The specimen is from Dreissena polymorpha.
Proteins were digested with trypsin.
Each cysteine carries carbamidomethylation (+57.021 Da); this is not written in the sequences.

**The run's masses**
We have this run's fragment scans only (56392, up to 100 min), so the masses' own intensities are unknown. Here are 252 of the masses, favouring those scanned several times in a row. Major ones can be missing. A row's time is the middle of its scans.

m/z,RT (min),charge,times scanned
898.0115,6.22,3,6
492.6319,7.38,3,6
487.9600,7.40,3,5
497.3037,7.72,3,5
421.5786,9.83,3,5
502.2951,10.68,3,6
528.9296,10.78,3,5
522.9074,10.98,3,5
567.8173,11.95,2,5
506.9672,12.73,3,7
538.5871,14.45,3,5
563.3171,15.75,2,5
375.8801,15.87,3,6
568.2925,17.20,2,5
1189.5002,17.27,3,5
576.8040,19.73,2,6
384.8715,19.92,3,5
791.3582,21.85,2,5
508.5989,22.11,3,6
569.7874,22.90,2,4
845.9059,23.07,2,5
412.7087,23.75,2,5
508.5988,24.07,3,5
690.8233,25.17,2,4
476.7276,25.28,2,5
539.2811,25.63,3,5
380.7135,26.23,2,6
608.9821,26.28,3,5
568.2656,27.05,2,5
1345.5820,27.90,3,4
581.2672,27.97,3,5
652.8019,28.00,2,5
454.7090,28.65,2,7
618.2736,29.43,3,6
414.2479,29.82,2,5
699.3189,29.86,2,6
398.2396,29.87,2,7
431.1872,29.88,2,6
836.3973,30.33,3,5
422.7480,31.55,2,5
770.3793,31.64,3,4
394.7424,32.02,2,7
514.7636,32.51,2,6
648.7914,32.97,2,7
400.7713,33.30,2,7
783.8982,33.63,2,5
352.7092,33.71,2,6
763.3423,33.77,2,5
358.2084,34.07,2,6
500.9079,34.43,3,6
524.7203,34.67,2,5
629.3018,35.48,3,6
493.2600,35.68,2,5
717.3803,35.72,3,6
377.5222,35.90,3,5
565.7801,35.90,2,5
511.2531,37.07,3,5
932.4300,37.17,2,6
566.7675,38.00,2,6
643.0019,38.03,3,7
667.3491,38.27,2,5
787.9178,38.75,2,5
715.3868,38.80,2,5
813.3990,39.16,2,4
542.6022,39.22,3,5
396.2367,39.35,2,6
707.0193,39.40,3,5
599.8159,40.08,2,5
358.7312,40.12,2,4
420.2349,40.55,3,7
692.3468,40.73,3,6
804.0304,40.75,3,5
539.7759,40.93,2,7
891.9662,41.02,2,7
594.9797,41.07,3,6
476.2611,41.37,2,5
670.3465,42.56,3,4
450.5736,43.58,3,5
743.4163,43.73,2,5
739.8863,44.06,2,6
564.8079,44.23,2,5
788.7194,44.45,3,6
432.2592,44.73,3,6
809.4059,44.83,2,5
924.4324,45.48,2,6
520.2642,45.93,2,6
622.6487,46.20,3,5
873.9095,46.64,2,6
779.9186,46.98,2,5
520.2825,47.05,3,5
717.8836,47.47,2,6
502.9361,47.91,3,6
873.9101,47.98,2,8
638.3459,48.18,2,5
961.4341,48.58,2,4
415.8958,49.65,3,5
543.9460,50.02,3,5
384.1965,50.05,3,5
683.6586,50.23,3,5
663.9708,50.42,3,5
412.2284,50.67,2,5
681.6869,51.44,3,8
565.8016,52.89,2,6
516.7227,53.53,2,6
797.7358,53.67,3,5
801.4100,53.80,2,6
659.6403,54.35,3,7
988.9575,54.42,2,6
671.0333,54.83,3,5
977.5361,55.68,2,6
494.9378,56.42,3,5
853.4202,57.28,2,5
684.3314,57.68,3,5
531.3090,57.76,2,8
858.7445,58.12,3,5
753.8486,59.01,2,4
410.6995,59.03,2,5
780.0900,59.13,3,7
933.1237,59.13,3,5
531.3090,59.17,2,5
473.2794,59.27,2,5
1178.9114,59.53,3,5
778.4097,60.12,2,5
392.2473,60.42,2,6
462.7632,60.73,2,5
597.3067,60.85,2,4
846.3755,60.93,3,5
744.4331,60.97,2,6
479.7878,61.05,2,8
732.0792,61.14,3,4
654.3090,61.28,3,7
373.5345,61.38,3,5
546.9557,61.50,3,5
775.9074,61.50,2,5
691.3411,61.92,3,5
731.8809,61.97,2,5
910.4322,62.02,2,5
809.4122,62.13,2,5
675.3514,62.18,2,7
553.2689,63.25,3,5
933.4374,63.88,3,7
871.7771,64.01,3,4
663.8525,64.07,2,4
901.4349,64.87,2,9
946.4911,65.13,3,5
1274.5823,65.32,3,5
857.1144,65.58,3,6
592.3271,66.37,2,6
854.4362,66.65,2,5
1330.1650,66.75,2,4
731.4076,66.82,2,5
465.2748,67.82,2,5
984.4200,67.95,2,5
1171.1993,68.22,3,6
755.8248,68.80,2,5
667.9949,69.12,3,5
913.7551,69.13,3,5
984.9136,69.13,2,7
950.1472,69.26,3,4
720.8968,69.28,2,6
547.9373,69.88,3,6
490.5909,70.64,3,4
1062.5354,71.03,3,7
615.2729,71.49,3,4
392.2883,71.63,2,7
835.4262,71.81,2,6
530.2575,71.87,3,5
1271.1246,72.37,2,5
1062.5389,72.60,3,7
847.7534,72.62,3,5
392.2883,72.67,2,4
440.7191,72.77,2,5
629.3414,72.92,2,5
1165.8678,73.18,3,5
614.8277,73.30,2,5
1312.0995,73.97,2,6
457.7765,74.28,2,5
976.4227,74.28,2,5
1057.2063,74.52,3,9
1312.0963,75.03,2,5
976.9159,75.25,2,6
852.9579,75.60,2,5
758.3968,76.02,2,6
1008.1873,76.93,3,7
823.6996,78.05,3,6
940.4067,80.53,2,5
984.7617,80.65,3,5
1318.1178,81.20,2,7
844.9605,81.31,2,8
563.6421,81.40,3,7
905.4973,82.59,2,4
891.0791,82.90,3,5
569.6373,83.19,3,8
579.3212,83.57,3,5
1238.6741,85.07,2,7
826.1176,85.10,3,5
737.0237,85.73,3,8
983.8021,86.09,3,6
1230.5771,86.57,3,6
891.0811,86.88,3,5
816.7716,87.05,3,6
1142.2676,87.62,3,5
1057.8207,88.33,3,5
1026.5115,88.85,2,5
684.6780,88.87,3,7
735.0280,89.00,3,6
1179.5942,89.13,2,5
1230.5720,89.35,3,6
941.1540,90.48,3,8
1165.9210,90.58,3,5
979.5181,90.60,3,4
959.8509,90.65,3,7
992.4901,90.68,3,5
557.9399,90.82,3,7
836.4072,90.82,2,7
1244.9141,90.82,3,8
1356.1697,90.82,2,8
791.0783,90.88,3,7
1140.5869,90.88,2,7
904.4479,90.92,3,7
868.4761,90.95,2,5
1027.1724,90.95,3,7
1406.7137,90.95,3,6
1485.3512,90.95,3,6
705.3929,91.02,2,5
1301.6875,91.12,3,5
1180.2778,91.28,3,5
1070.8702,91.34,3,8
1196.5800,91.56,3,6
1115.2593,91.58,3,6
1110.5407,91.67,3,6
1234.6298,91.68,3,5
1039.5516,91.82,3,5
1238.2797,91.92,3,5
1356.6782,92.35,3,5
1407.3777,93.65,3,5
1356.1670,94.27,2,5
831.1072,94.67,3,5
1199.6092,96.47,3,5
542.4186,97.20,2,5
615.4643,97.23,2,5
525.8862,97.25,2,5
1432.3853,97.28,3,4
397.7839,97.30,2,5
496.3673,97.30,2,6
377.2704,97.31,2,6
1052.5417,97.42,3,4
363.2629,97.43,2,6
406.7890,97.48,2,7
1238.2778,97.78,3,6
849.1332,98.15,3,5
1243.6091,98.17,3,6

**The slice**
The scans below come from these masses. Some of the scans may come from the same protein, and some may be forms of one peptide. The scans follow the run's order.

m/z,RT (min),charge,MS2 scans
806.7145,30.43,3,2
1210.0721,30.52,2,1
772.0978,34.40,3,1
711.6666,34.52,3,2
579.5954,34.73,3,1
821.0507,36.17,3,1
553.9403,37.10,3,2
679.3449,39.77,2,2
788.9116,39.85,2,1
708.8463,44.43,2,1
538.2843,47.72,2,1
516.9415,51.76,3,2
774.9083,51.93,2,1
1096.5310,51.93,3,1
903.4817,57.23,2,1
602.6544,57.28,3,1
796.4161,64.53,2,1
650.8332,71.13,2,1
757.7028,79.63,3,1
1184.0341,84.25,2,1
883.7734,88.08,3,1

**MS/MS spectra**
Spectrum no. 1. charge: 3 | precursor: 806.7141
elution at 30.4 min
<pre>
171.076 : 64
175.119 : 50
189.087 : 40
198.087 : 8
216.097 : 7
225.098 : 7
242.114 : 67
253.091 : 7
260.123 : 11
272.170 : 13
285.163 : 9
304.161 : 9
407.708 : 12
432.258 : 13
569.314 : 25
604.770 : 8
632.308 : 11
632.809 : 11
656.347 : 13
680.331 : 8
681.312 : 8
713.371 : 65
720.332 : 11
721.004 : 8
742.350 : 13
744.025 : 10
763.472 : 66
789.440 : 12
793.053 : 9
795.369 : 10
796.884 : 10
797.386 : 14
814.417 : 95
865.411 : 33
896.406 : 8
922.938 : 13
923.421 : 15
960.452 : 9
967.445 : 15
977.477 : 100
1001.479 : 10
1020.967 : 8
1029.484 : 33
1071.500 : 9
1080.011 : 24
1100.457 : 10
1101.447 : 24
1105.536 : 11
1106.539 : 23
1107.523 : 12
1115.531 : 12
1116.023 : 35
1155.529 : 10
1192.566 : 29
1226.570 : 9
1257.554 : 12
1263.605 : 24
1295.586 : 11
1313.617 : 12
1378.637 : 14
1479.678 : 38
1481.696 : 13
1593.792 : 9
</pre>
Assignment: TSATGGVDHLTDASQYTGSHKER, almost certain
Protein: Tubulin polymerization-promoting protein family member 3 (DPMN_035444, A0A9D4MAK8)
Fragment assignments: 175.119 y1+, 304.161 y2+, 432.258 y3+, 569.314 y4+, 285.163 y4++, 656.347 y5+, 713.371 y6+, 814.417 y7+, 407.708 y7++, 977.477 y8+, 1105.536 y9+, 1192.566 y10+, 1263.605 y11+, 632.308 y11++, 1378.637 y12+, 1479.678 y13+, 796.884 y14++, 865.411 y15++, 922.938 y16++, 1029.484 y19++, 1080.011 y20++, 1115.531 y21++, 744.025 y21+++, 189.087 b2+, 260.123 b3+, 1155.529 b12+, 1226.570 b13+, 797.386 y7-NH3+, 960.452 y8-NH3+, 681.312 y12-NH3++, 1020.967 y19-NH3++, 1071.500 y20-NH3++, 1106.539 y21-H2O++, 171.076 b2-H2O+, 242.114 b3-H2O+, 1295.586 b14-H2O+, 198.087 internal-SQ-H2O, 216.097 internal-SQ, 225.098 internal-SH, 253.091 internal-DH, 632.809 y11++ isotope

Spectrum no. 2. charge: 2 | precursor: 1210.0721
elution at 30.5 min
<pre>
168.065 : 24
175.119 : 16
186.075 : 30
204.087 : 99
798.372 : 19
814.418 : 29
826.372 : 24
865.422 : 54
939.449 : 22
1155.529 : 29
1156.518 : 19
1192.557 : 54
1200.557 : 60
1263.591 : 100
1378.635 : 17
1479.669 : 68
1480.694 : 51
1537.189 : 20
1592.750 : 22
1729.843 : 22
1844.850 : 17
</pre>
Assignment: TSATGGVDHLTDASQYTGSHKER at M+1, highly likely
Protein: Tubulin polymerization-promoting protein family member 3 (DPMN_035444, A0A9D4MAK8)
Fragment assignments: 175.119 y1+, 814.418 y7+, 1192.557 y10+, 1263.591 y11+, 1378.635 y12+, 1479.669 y13+, 1592.750 y14+, 1729.843 y15+, 865.422 y15++, 1844.850 y16+, 826.372 b9+, 939.449 b10+, 1155.529 b12+, 798.372 a9+, 1200.557 precursor-H2O++

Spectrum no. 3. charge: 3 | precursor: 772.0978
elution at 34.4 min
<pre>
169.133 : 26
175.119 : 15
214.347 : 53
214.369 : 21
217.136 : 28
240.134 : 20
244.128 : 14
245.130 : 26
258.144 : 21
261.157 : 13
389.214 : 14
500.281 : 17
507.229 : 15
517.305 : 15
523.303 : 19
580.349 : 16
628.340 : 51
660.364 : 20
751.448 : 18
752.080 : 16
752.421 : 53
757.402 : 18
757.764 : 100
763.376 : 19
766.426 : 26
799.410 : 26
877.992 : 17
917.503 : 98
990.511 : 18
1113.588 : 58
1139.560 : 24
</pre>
Assignment: no confident match

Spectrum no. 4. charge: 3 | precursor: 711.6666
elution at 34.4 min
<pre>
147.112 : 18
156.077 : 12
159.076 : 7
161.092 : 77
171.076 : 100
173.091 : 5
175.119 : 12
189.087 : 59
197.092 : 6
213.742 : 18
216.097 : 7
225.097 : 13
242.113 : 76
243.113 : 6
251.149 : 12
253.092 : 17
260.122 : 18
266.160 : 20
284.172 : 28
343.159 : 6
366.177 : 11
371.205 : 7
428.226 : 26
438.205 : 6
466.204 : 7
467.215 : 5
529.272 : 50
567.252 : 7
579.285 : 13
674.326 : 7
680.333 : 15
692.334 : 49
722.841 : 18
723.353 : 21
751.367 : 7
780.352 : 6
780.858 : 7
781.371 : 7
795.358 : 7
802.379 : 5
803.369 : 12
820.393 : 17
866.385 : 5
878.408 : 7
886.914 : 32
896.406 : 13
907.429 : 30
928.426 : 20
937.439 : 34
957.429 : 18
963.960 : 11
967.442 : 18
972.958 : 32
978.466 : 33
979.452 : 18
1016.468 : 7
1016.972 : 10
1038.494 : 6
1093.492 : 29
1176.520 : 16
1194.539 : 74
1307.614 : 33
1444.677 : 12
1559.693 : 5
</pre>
Against scan 1, the neutral mass is about 285.14 Da lighter. The peaks in common include scan 1's b2+ and b3+. Moved by the same mass: scan 1's y3+ to 147.112 (y1+ here), y4+ to 284.172 (y2+ here), y5+ to 371.205 (y3+ here), y6+ to 428.226 (y4+ here), y7+ to 529.272 (y5+ here).
Assignment: TSATGGVDHLTDASQYTGSHK, almost certain
Protein: Tubulin polymerization-promoting protein family member 3 (DPMN_035444, A0A9D4MAK8)
Fragment assignments: 147.112 y1+, 284.172 y2+, 371.205 y3+, 428.226 y4+, 529.272 y5+, 692.334 y6+, 820.393 y7+, 907.429 y8+, 978.466 y9+, 1093.492 y10+, 1194.539 y11+, 1307.614 y12+, 1444.677 y13+, 722.841 y13++, 1559.693 y14+, 780.352 y14++, 886.914 y17++, 937.439 y18++, 972.958 y19++, 1016.468 y20++, 189.087 b2+, 260.122 b3+, 266.160 y2-H2O+, 674.326 y6-H2O+, 802.379 y7-H2O+, 803.369 y7-NH3+, 1176.520 y11-H2O+, 878.408 y17-NH3++, 928.426 y18-H2O++, 963.960 y19-H2O++, 171.076 b2-H2O+, 242.113 b3-H2O+, 343.159 b4-H2O+, 161.092 a2+, 159.076 internal-SA, 173.091 internal-AT, 216.097 internal-SQ, 225.097 internal-SH, 251.149 internal-HL, 253.092 internal-DH, 366.177 internal-DHL, 780.858 y14++ isotope, 1016.972 y20++ isotope

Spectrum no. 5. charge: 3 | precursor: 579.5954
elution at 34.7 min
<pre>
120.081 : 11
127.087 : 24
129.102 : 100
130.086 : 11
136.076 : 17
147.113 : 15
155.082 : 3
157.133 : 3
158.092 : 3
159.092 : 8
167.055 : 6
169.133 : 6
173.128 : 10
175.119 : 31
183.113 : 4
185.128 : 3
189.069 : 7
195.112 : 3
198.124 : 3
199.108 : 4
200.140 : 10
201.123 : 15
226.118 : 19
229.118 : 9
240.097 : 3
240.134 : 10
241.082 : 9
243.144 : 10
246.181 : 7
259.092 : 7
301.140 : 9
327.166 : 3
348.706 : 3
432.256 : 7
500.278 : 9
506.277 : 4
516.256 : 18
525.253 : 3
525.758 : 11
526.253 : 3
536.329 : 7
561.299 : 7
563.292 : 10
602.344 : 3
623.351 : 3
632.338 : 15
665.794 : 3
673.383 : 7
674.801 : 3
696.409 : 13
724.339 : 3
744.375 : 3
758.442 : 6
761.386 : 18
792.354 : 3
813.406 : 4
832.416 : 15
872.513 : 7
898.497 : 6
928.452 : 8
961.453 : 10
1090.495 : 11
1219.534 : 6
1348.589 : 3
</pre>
Assignment: MGTVEEEEAEAEKER, almost certain
Protein: Peptidase S1 domain-containing protein (DPMN_149688, A0A9D4FGA7)
Fragment assignments: 175.119 y1+, 432.256 y3+, 561.299 y4+, 632.338 y5+, 761.386 y6+, 832.416 y7+, 961.453 y8+, 1090.495 y9+, 1219.534 y10+, 1348.589 y11+, 674.801 y11++, 724.339 y12++, 189.069 b2+, 158.092 y1-NH3+, 665.794 y11-H2O++

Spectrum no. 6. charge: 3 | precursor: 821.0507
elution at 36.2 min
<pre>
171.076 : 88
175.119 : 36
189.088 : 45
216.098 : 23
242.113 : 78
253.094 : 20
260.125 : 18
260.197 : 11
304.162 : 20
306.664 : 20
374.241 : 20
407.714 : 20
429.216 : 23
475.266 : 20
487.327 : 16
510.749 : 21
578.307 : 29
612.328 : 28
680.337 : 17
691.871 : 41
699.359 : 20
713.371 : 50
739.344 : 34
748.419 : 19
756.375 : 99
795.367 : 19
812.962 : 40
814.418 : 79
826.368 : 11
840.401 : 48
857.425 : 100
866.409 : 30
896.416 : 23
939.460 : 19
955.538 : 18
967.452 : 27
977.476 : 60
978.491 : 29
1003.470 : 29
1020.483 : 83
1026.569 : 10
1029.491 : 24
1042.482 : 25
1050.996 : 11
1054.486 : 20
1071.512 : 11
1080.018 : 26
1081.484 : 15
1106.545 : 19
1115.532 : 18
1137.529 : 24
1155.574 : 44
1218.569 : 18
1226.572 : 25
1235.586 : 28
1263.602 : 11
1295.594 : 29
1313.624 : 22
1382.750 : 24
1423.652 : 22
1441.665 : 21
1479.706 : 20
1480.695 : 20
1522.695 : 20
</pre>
Against scan 1, this peptide measures about 43.01 Da heavier. The peaks in common include scan 1's b2+, b3+, b13+, y1+ and y2+. Moved by the same mass, divided by the ion's charge: scan 1's y3+ to 475.266, y4+ to 612.328, y4++ to 306.664, y5+ to 699.359, y6+ to 756.375.
Assignment: TSATGGVDHLTDASQYTGSHK(carb)ER, highly likely
Protein: Tubulin polymerization-promoting protein family member 3 (DPMN_035444, A0A9D4MAK8)
Fragment assignments: 175.119 y1+, 304.162 y2+, 475.266 y3+, 612.328 y4+, 306.664 y4++, 699.359 y5+, 756.375 y6+, 857.425 y7+, 429.216 y7++, 1020.483 y8+, 510.749 y8++, 1235.586 y10+, 1522.695 y13+, 1050.996 y19++, 189.088 b2+, 260.125 b3+, 826.368 b9+, 939.460 b10+, 1226.572 b13+, 1441.665 b15+, 739.344 y6-NH3+, 840.401 y7-NH3+, 1003.470 y8-NH3+, 1218.569 y10-NH3+, 1042.482 y19-NH3++, 171.076 b2-H2O+, 242.113 b3-H2O+, 1137.529 b12-H2O+, 1295.594 b14-H2O+, 1423.652 b15-H2O+, 216.098 internal-SQ, 253.094 internal-DH

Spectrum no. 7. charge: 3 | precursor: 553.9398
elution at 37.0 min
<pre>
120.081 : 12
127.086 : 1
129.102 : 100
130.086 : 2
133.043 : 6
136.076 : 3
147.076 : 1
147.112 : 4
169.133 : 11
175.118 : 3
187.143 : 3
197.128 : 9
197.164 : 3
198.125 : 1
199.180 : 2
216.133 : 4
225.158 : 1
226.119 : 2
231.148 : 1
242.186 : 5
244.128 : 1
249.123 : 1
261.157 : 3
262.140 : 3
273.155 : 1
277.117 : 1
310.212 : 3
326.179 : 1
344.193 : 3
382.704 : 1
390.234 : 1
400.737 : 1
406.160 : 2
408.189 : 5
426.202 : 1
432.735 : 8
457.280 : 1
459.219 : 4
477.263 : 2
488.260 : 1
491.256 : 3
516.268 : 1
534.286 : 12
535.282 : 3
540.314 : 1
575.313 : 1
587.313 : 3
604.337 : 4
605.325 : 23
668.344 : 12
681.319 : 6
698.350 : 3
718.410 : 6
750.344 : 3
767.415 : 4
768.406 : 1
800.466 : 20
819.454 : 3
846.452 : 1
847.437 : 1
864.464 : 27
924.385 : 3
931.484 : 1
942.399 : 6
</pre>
Assignment: KFEEFCTLAGSKDK, almost certain
Protein: Tubulin polymerization-promoting protein family member 3 (DPMN_035444, A0A9D4MAK8)
Fragment assignments: 147.112 y1+, 262.140 y2+, 390.234 y3+, 477.263 y4+, 534.286 y5+, 605.325 y6+, 718.410 y7+, 819.454 y8+, 681.319 b5+, 942.399 b7+, 129.102 y1-H2O+, 130.086 y1-NH3+, 244.128 y2-H2O+, 516.268 y5-H2O+, 587.313 y6-H2O+, 924.385 b7-H2O+, 273.155 internal-GSK, 344.193 internal-AGSK, 406.160 internal-FEE, 120.081 F immonium, 133.043 C(cam) immonium

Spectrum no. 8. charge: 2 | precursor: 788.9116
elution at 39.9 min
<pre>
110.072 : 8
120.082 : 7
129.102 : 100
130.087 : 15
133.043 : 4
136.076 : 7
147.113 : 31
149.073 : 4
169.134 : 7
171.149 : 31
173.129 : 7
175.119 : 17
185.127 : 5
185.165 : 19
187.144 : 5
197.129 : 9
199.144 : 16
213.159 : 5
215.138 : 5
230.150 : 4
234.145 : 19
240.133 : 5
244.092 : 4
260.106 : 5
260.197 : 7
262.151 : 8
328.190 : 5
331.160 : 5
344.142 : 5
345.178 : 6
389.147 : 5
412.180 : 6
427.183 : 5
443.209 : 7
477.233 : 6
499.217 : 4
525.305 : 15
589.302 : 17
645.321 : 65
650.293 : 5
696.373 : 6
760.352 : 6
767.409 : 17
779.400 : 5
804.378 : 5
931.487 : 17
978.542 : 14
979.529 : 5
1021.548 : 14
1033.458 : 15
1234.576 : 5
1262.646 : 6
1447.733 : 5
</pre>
Assignment: no confident match

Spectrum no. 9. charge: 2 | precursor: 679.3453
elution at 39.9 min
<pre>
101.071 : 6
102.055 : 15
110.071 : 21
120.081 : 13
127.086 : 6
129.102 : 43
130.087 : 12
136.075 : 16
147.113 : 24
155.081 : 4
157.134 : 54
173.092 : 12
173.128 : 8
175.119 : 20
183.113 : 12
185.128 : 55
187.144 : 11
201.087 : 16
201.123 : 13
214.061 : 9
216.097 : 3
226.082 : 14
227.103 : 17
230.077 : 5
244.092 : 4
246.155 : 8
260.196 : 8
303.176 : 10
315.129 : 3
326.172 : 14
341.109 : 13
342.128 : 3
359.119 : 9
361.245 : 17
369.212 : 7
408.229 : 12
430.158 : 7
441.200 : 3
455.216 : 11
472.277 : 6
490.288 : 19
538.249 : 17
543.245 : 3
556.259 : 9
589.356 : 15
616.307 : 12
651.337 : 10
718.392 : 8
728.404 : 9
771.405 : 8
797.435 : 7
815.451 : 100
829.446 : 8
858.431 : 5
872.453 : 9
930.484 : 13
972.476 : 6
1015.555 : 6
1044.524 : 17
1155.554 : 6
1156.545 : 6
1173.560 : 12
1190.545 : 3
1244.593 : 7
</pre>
Assignment: LAENDPEVETIK, almost certain
Protein: Tubulin polymerization-promoting protein family member 3 (DPMN_035444, A0A9D4MAK8)
Fragment assignments: 147.113 y1+, 260.196 y2+, 361.245 y3+, 490.288 y4+, 589.356 y5+, 718.392 y6+, 815.451 y7+, 408.229 y7++, 930.484 y8+, 1044.524 y9+, 1173.560 y10+, 1244.593 y11+, 185.128 b2+, 543.245 b5+, 129.102 y1-H2O+, 130.087 y1-NH3+, 472.277 y4-H2O+, 797.435 y7-H2O+, 1155.554 y10-H2O+, 1156.545 y10-NH3+, 157.134 a2+, 173.092 internal-AE-CO, 201.087 internal-AE, 216.097 internal-EN-CO, 226.082 internal-EN-H2O, 227.103 internal-PE, 230.077 internal-ND, 244.092 internal-EN, 315.129 internal-AEN, 326.172 internal-PEV, 341.109 internal-END-H2O, 342.128 internal-DPE, 359.119 internal-END, 430.158 internal-AEND, 441.200 internal-DPEV, 455.216 internal-PEVE, 556.259 internal-PEVET, 102.055 E immonium

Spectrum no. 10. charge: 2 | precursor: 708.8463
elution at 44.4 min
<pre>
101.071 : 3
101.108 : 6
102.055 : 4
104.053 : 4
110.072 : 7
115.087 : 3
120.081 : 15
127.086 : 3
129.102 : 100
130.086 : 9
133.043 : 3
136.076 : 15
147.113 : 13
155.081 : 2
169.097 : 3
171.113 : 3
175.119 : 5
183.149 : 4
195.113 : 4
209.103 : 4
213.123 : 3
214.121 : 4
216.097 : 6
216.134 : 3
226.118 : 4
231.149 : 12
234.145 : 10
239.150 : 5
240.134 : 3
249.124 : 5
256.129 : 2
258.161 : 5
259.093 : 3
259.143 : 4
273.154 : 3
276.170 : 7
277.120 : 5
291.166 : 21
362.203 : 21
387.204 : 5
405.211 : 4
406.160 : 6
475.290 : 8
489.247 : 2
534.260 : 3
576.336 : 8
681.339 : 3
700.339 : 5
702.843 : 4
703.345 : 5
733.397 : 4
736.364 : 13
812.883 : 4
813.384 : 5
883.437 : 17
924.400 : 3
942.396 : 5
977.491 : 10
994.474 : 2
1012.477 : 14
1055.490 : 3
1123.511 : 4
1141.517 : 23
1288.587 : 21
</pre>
Relative to scan 7, the neutral mass is about 243.12 Da lighter. The peaks in common include scan 7's b7+ and y1+. Moved by the same mass: that scan's y4+ to 234.145 (y2+ here), y5+ to 291.166 (y3+ here), y6+ to 362.203 (y4+ here), y7+ to 475.290 (y5+ here), y8+ to 576.336 (y6+ here).
Assignment: KFEEFCTLAGSK, almost certain
Protein: Tubulin polymerization-promoting protein family member 3 (DPMN_035444, A0A9D4MAK8)
Fragment assignments: 147.113 y1+, 234.145 y2+, 291.166 y3+, 362.203 y4+, 475.290 y5+, 576.336 y6+, 736.364 y7+, 883.437 y8+, 1012.477 y9+, 1141.517 y10+, 1288.587 y11+, 276.170 b2+, 405.211 b3+, 534.260 b4+, 942.396 b7+, 1055.490 b8+, 129.102 y1-H2O+, 130.086 y1-NH3+, 216.134 y2-H2O+, 273.154 y3-H2O+, 994.474 y9-H2O+, 1123.511 y10-H2O+, 258.161 b2-H2O+, 259.143 b2-NH3+, 387.204 b3-H2O+, 924.400 b7-H2O+, 101.108 a1+, 216.097 internal-AGS, 249.124 internal-FE-CO, 259.093 internal-EE, 277.120 internal-FE, 406.160 internal-FEE, 102.055 E immonium, 120.081 F immonium, 133.043 C(cam) immonium

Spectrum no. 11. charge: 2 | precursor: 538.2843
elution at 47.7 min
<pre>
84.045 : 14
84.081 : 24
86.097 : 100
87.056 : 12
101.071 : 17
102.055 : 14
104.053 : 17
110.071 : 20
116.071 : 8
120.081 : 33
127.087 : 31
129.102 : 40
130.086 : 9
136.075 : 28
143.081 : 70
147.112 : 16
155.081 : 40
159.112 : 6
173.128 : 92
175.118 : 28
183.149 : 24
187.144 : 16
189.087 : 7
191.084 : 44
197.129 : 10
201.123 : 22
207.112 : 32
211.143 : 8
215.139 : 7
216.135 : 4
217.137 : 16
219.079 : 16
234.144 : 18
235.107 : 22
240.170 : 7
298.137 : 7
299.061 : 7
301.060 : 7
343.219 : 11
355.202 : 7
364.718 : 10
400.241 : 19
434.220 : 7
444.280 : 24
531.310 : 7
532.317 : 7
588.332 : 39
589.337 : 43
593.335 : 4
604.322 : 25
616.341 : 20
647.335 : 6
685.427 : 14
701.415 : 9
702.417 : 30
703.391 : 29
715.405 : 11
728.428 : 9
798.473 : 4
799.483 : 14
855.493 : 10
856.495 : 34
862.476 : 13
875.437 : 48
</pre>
Assignment: TVGDVGLGAMR, almost certain
Protein: Alkylglycerone-phosphate synthase (DPMN_078124, A0A9D4BQ83)
Fragment assignments: 175.118 y1+, 434.220 y4+, 604.322 y6+, 703.391 y7+, 875.437 y9+, 201.123 b2+, 173.128 a2+, 86.097 L/I immonium, 104.053 M immonium

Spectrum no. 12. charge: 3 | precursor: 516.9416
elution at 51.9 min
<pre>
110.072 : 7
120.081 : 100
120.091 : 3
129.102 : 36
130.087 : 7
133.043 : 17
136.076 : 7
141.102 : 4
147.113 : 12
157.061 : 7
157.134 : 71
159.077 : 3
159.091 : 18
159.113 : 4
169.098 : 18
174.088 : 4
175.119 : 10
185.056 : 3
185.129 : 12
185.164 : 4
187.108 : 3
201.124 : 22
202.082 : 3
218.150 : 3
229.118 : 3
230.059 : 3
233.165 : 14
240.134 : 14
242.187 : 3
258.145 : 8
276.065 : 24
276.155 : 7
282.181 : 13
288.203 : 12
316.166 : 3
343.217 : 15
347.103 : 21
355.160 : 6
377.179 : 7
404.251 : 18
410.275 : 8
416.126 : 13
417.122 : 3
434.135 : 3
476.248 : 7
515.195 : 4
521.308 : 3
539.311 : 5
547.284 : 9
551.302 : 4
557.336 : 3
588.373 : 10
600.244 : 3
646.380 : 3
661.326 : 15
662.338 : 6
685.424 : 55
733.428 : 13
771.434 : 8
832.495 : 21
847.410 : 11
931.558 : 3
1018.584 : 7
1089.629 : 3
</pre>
Assignment: AICDASVFPAIKEK, almost certain
Protein: Tubulin polymerization-promoting protein family member 3 (DPMN_035444, A0A9D4MAK8)
Fragment assignments: 147.113 y1+, 276.155 y2+, 404.251 y3+, 588.373 y5+, 685.424 y6+, 343.217 y6++, 832.495 y7+, 931.558 y8+, 1018.584 y9+, 1089.629 y10+, 185.129 b2+, 129.102 y1-H2O+, 130.087 y1-NH3+, 258.145 y2-H2O+, 600.244 b6-H2O+, 157.134 a2+, 141.102 internal-PA-CO, 159.077 internal-AS, 159.113 internal-SV-CO, 169.098 internal-PA, 187.108 internal-SV, 242.187 internal-IK, 276.065 internal-CD, 282.181 internal-PAI, 316.166 internal-FPA, 347.103 internal-CDA, 410.275 internal-PAIK, 434.135 internal-CDAS, 120.081 F immonium, 133.043 C(cam) immonium

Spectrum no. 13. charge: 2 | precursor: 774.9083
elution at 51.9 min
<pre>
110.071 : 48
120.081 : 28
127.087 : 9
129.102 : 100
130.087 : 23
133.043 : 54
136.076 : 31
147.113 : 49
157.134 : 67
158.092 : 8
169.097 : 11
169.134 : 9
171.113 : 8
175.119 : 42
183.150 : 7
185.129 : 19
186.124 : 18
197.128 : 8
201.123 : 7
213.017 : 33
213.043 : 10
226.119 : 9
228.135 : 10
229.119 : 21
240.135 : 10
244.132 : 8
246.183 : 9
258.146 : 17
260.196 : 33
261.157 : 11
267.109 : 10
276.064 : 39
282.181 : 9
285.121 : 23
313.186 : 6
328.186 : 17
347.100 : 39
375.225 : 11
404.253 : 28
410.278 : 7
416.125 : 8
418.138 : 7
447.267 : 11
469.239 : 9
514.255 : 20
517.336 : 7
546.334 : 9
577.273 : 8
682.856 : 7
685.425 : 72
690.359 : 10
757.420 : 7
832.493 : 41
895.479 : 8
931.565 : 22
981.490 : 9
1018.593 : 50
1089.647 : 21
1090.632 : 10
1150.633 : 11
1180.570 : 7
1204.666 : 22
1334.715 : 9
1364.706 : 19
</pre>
Same neutral mass as scan 12, at another charge and at about the same time. Shared peaks include scan 12's b2+, y1+, y3+, y6+, y7+, y8+, y9+ and y10+.
Assignment: AICDASVFPAIKEK, almost certain
Protein: Tubulin polymerization-promoting protein family member 3 (DPMN_035444, A0A9D4MAK8)
Fragment assignments: 147.113 y1+, 404.253 y3+, 517.336 y4+, 685.425 y6+, 832.493 y7+, 931.565 y8+, 1018.593 y9+, 1089.647 y10+, 1204.666 y11+, 1364.706 y12+, 682.856 y12++, 185.129 b2+, 129.102 y1-H2O+, 130.087 y1-NH3+, 258.146 y2-H2O+, 157.134 a2+, 282.181 internal-PAI, 410.278 internal-PAIK, 120.081 F immonium, 133.043 C(cam) immonium

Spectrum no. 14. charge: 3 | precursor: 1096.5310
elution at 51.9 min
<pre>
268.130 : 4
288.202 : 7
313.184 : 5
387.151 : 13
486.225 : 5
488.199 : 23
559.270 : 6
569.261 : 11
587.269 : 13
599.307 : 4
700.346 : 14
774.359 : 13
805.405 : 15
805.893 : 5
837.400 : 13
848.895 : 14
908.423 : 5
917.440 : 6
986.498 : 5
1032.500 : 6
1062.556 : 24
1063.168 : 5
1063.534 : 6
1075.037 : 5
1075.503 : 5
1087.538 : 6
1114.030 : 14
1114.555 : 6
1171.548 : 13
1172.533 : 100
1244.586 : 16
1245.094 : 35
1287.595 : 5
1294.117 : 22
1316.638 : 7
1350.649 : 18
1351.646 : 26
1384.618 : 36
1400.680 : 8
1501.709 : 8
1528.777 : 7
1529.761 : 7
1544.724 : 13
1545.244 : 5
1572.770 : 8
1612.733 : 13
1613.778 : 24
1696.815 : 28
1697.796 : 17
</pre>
Assignment: TPSSDVLVFDYTKHPSKPDPSGECQPELR at M+1, highly likely
Protein: Histone-binding protein RBBP4-like N-terminal domain-containing protein (DPMN_054108, A0A9D4CNW6)
Fragment assignments: 288.202 y2+, 1075.503 y9+, 1172.533 y10+, 1384.618 y12+, 1696.815 y15+, 848.895 y15++, 917.440 y16++, 1244.586 y21++, 1294.117 y22++, 1350.649 y23++, 1544.724 y27++, 488.199 b5+, 587.269 b6+, 700.346 b7+, 486.225 y8-NH3++, 908.423 y16-H2O++, 268.130 b3-H2O+, 569.261 b6-H2O+, 1572.770 b14-H2O+, 559.270 a6+, 313.184 internal-PSK, 387.151 internal-PSSD, 599.307 internal-PSSDVL, 1245.094 y21++ isotope

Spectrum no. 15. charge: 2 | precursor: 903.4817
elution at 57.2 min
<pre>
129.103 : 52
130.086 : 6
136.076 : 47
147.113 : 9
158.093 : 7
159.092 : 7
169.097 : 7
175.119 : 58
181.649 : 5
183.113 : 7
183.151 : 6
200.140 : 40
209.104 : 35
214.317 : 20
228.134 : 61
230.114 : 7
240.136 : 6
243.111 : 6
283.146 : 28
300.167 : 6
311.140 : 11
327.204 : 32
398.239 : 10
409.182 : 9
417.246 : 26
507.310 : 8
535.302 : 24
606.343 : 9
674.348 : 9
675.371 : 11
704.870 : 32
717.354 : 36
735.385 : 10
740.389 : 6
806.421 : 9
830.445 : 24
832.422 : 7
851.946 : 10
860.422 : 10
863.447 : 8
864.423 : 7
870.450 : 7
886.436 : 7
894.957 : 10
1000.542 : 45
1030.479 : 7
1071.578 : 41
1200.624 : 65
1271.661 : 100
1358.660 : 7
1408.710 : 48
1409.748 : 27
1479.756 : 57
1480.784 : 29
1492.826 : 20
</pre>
Assignment: NLVAHAEAGIIGQDLER, almost certain
Protein: Alkylglycerone-phosphate synthase (DPMN_078124, A0A9D4BQ83)
Fragment assignments: 175.119 y1+, 417.246 y3+, 717.354 y6+, 830.445 y7+, 1000.542 y9+, 1071.578 y10+, 1200.624 y11+, 1271.661 y12+, 1408.710 y13+, 704.870 y13++, 1479.756 y14+, 740.389 y14++, 228.134 b2+, 327.204 b3+, 398.239 b4+, 535.302 b5+, 606.343 b6+, 735.385 b7+, 806.421 b8+, 863.447 b9+, 158.093 y1-NH3+, 200.140 a2+, 894.957 precursor-NH3++, 209.104 internal-AH, 409.182 internal-AHAE

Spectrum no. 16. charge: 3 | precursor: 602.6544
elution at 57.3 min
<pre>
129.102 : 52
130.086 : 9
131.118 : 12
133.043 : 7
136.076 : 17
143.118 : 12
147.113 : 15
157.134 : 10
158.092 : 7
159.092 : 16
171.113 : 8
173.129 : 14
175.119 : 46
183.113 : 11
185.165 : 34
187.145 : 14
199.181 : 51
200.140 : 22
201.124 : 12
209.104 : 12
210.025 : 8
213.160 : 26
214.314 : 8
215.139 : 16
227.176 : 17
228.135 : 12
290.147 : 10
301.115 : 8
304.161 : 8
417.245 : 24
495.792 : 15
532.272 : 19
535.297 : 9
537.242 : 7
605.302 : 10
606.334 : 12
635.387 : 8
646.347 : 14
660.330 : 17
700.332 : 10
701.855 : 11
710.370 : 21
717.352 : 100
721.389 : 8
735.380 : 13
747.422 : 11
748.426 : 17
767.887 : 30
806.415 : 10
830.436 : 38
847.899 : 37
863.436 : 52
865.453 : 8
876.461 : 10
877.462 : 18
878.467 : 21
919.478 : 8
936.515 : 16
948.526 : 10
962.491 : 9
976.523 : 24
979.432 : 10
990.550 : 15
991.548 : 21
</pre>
Same neutral mass as scan 15, at another charge and at about the same time. Shared peaks include that scan's b6+, b7+, b8+, b9+, y1+, y3+, y6+ and y7+.
Assignment: NLVAHAEAGIIGQDLER, almost certain
Protein: Alkylglycerone-phosphate synthase (DPMN_078124, A0A9D4BQ83)
Fragment assignments: 175.119 y1+, 304.161 y2+, 417.245 y3+, 532.272 y4+, 660.330 y5+, 717.352 y6+, 830.436 y7+, 228.135 b2+, 535.297 b5+, 606.334 b6+, 735.380 b7+, 806.415 b8+, 863.436 b9+, 976.523 b10+, 158.092 y1-NH3+, 700.332 y6-NH3+, 200.140 a2+, 948.526 a10+, 301.115 internal-GQD

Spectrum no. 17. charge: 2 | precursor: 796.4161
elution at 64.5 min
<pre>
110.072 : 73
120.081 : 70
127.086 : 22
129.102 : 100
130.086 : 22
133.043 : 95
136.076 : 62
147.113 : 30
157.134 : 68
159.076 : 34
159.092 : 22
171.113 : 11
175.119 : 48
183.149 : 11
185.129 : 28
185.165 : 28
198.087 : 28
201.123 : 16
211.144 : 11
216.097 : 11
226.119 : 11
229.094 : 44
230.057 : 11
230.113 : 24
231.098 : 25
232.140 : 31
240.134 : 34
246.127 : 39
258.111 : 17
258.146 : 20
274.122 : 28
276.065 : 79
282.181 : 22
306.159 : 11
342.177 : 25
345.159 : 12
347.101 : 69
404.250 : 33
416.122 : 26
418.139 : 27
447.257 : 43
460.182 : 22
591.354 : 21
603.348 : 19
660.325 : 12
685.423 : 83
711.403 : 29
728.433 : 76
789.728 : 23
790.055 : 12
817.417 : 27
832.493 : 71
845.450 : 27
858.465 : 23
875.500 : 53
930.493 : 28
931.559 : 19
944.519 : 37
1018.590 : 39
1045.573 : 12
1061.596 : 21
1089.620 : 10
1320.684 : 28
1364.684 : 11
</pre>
Compared with scan 12, this peptide measures about 43.01 Da heavier. Shared peaks include scan 12's b2+ and y1+. Shifted by that mass: that scan's y3+ to 447.257, y6+ to 728.433, y7+ to 875.500, y9+ to 1061.596.
Assignment: AICDASVFPAIK(carb)EK, more likely than not
Protein: Tubulin polymerization-promoting protein family member 3 (DPMN_035444, A0A9D4MAK8), if the peptide is right
Fragment assignments: 147.113 y1+, 447.257 y3+, 728.433 y6+, 875.500 y7+, 1061.596 y9+, 185.129 b2+, 345.159 b3+, 460.182 b4+, 129.102 y1-H2O+, 130.086 y1-NH3+, 258.146 y2-H2O+, 711.403 y6-NH3+, 858.465 y7-NH3+, 157.134 a2+, 282.181 internal-PAI, 347.101 internal-CDA, 120.081 F immonium, 133.043 C(cam) immonium

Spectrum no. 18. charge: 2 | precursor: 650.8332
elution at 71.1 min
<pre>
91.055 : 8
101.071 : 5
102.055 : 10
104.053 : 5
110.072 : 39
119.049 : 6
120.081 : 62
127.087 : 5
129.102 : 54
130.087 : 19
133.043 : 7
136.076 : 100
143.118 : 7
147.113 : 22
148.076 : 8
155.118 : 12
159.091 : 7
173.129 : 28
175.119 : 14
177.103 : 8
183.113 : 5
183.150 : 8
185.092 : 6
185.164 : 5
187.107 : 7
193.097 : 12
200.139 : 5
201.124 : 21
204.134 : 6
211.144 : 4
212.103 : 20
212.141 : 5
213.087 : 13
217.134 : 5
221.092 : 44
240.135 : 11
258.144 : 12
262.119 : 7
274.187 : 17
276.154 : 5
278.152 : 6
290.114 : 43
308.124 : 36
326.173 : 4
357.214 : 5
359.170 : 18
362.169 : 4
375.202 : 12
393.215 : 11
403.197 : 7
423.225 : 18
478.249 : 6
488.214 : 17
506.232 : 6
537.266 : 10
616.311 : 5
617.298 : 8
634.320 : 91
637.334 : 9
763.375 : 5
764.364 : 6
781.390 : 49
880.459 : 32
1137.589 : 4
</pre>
Assignment: YGSIVFPNFEK, almost certain
Protein: Alkylglycerone-phosphate synthase (DPMN_078124, A0A9D4BQ83)
Fragment assignments: 147.113 y1+, 276.154 y2+, 423.225 y3+, 537.266 y4+, 634.320 y5+, 781.390 y6+, 880.459 y7+, 1137.589 y10+, 221.092 b2+, 308.124 b3+, 129.102 y1-H2O+, 130.087 y1-NH3+, 258.144 y2-H2O+, 616.311 y5-H2O+, 617.298 y5-NH3+, 763.375 y6-H2O+, 764.364 y6-NH3+, 290.114 b3-H2O+, 403.197 b4-H2O+, 193.097 a2+, 173.129 internal-SI-CO, 183.113 internal-SI-H2O, 201.124 internal-SI, 212.103 internal-PN, 262.119 internal-NF, 357.214 internal-GSIV, 359.170 internal-FPN, 488.214 internal-PNFE, 102.055 E immonium, 120.081 F immonium, 136.076 Y immonium

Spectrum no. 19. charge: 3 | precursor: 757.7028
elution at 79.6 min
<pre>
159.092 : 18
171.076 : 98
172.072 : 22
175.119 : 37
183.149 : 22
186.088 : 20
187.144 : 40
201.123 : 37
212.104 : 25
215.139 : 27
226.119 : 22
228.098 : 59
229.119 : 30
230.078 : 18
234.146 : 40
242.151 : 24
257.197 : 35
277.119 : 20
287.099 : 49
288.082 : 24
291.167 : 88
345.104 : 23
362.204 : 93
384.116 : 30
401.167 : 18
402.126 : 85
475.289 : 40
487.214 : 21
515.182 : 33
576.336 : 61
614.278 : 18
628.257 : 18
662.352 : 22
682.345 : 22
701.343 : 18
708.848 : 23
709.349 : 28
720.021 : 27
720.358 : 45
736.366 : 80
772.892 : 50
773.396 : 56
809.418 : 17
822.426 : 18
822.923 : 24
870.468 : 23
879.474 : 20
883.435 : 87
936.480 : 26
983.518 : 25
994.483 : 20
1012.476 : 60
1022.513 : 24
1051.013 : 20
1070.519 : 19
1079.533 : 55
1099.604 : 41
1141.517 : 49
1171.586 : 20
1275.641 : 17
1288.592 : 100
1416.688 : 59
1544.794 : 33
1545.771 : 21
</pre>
Against scan 10, the neutral mass is about 854.41 Da heavier. Recurring here: that scan's y4+, y5+, y6+, y7+, y8+, y9+, y10+ and y11+.
Assignment: (ac)-AGGGDDLVKKFEEFCTLAGSK, almost certain
Protein: Tubulin polymerization-promoting protein family member 3 (DPMN_035444, A0A9D4MAK8)
Fragment assignments: 234.146 y2+, 291.167 y3+, 362.204 y4+, 475.289 y5+, 576.336 y6+, 736.366 y7+, 883.435 y8+, 1012.476 y9+, 1141.517 y10+, 1288.592 y11+, 1416.688 y12+, 708.848 y12++, 1544.794 y13+, 772.892 y13++, 822.426 y14++, 936.480 y16++, 1022.513 y18++, 1051.013 y19++, 1079.533 y20++, 720.021 y20+++, 171.076 b2+, 228.098 b3+, 515.182 b6+, 628.257 b7+, 983.518 b10+, 994.483 y9-H2O+, 870.468 y15-NH3++, 1070.519 y20-H2O++, 172.072 internal-GGG, 187.144 internal-TL-CO, 201.123 internal-DL-CO, 215.139 internal-TL, 229.119 internal-DL, 230.078 internal-GGD, 242.151 internal-LAG, 257.197 internal-KK, 277.119 internal-FE, 287.099 internal-GGGD, 288.082 internal-GDD, 345.104 internal-GGDD, 401.167 internal-GDDL, 709.349 y12++ isotope, 720.358 y20+++ isotope, 773.396 y13++ isotope, 822.923 y14++ isotope

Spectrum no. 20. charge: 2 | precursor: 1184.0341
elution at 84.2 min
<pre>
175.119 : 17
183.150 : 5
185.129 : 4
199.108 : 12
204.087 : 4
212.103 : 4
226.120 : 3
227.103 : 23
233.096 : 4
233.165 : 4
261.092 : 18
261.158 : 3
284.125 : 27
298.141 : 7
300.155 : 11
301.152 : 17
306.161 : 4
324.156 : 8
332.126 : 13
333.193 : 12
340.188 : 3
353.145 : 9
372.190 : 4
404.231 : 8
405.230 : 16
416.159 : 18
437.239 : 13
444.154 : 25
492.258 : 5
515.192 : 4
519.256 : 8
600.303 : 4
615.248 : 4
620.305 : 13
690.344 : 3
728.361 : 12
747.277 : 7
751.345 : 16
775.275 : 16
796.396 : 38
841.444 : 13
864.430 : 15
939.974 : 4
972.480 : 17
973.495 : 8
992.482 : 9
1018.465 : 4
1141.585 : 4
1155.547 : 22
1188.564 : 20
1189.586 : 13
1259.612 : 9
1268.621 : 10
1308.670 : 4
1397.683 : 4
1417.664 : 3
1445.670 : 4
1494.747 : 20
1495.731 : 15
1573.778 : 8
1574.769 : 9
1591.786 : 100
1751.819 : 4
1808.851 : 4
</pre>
Assignment: MEAPEGCPPEIYQIMTDAWK at M+1, almost certain
Protein: Tyrosine-protein kinase (DPMN_115108, A0A9D4QTG2)
Fragment assignments: 333.193 y2+, 404.231 y3+, 519.256 y4+, 620.305 y5+, 751.345 y6+, 864.430 y7+, 992.482 y8+, 1155.547 y9+, 1268.621 y10+, 1397.683 y11+, 1494.747 y12+, 1591.786 y13+, 796.396 y13++, 1751.819 y14+, 1808.851 y15+, 261.092 b2+, 332.126 b3+, 615.248 b6+, 775.275 b7+, 690.344 y11-H2O++, 1573.778 y13-H2O+, 1574.769 y13-NH3+, 233.096 a2+, 747.277 a7+, 199.108 internal-PE-CO, 227.103 internal-PE, 284.125 internal-PEG, 298.141 internal-EAP, 324.156 internal-PPE, 340.188 internal-PEI, 437.239 internal-PPEI, 444.154 internal-PEGC, 600.303 internal-PPEIY, 728.361 internal-PPEIYQ

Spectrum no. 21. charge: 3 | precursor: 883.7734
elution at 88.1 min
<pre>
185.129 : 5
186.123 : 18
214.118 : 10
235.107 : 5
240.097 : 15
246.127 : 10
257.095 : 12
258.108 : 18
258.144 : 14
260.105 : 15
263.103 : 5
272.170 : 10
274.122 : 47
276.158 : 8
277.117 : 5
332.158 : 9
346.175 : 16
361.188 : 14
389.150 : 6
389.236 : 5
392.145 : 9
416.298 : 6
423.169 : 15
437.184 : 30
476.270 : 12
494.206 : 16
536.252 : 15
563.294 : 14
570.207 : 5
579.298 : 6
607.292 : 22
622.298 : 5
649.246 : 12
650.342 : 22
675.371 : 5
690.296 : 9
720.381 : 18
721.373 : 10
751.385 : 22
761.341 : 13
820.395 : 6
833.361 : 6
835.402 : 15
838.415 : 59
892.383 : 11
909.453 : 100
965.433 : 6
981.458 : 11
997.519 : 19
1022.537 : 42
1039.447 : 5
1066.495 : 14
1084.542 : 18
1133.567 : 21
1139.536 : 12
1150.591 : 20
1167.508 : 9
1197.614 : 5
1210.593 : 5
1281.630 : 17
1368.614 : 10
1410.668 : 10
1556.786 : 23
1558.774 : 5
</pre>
Assignment: NVFMAVAMDLPDFLSPYQSIHPR at M+1, highly likely
Protein: Sialate O-acetylesterase domain-containing protein (DPMN_009845, A0A9D4N0D6)
Fragment assignments: 272.170 y2+, 997.519 y8+, 1084.542 y9+, 1197.614 y10+, 1556.786 y13+, 214.118 b2+, 361.188 b3+, 720.381 y6-NH3+, 721.373 y12-H2O++, 186.123 a2+

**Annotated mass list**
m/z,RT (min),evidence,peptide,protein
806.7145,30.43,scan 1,TSATGGVDHLTDASQYTGSHKER,Tubulin polymerization-promoting protein family member 3 (A0A9D4MAK8)
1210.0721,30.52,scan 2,TSATGGVDHLTDASQYTGSHKER at M+1,Tubulin polymerization-promoting protein family member 3 (A0A9D4MAK8)
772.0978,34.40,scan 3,not assigned,-
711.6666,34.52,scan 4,TSATGGVDHLTDASQYTGSHK,Tubulin polymerization-promoting protein family member 3 (A0A9D4MAK8)
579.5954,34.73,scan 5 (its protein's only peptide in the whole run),MGTVEEEEAEAEKER,Peptidase S1 domain-containing protein (A0A9D4FGA7) (rests on one peptide)
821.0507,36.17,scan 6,TSATGGVDHLTDASQYTGSHK(carb)ER,Tubulin polymerization-promoting protein family member 3 (A0A9D4MAK8)
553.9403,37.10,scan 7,KFEEFCTLAGSKDK,Tubulin polymerization-promoting protein family member 3 (A0A9D4MAK8)
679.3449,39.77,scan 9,LAENDPEVETIK,Tubulin polymerization-promoting protein family member 3 (A0A9D4MAK8)
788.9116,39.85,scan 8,not assigned,-
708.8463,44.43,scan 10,KFEEFCTLAGSK,Tubulin polymerization-promoting protein family member 3 (A0A9D4MAK8)
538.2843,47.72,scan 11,TVGDVGLGAMR,Alkylglycerone-phosphate synthase (A0A9D4BQ83)
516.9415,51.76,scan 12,AICDASVFPAIKEK,Tubulin polymerization-promoting protein family member 3 (A0A9D4MAK8)
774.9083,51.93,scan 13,AICDASVFPAIKEK,Tubulin polymerization-promoting protein family member 3 (A0A9D4MAK8)
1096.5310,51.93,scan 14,TPSSDVLVFDYTKHPSKPDPSGECQPELR at M+1,Histone-binding protein RBBP4-like N-terminal domain-containing protein (A0A9D4CNW6)
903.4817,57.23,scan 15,NLVAHAEAGIIGQDLER,Alkylglycerone-phosphate synthase (A0A9D4BQ83)
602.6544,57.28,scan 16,NLVAHAEAGIIGQDLER,Alkylglycerone-phosphate synthase (A0A9D4BQ83)
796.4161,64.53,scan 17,AICDASVFPAIK(carb)EK (uncertain),"Tubulin polymerization-promoting protein family member 3 (A0A9D4MAK8), if the peptide is right"
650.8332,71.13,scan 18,YGSIVFPNFEK,Alkylglycerone-phosphate synthase (A0A9D4BQ83)
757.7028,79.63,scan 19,(ac)-AGGGDDLVKKFEEFCTLAGSK,Tubulin polymerization-promoting protein family member 3 (A0A9D4MAK8)
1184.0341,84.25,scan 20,MEAPEGCPPEIYQIMTDAWK at M+1,Tyrosine-protein kinase (A0A9D4QTG2)
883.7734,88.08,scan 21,NVFMAVAMDLPDFLSPYQSIHPR at M+1,Sialate O-acetylesterase domain-containing protein (A0A9D4N0D6)

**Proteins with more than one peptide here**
- Scans 1, 2, 4, 6, 7, 9, 10, 12, 13 and 19: 7 peptides of Tubulin polymerization-promoting protein family member 3 (DPMN_035444, A0A9D4MAK8). These scans cover residues 2-24, 51-64, 97-108 and 127-149 of its 184 residues. Scan 17 may belong here too.
- Scans 11, 15, 16 and 18: 3 peptides of Alkylglycerone-phosphate synthase (DPMN_078124, A0A9D4BQ83). These scans cover residues 214-230, 331-341 and 571-581 of its 619 residues.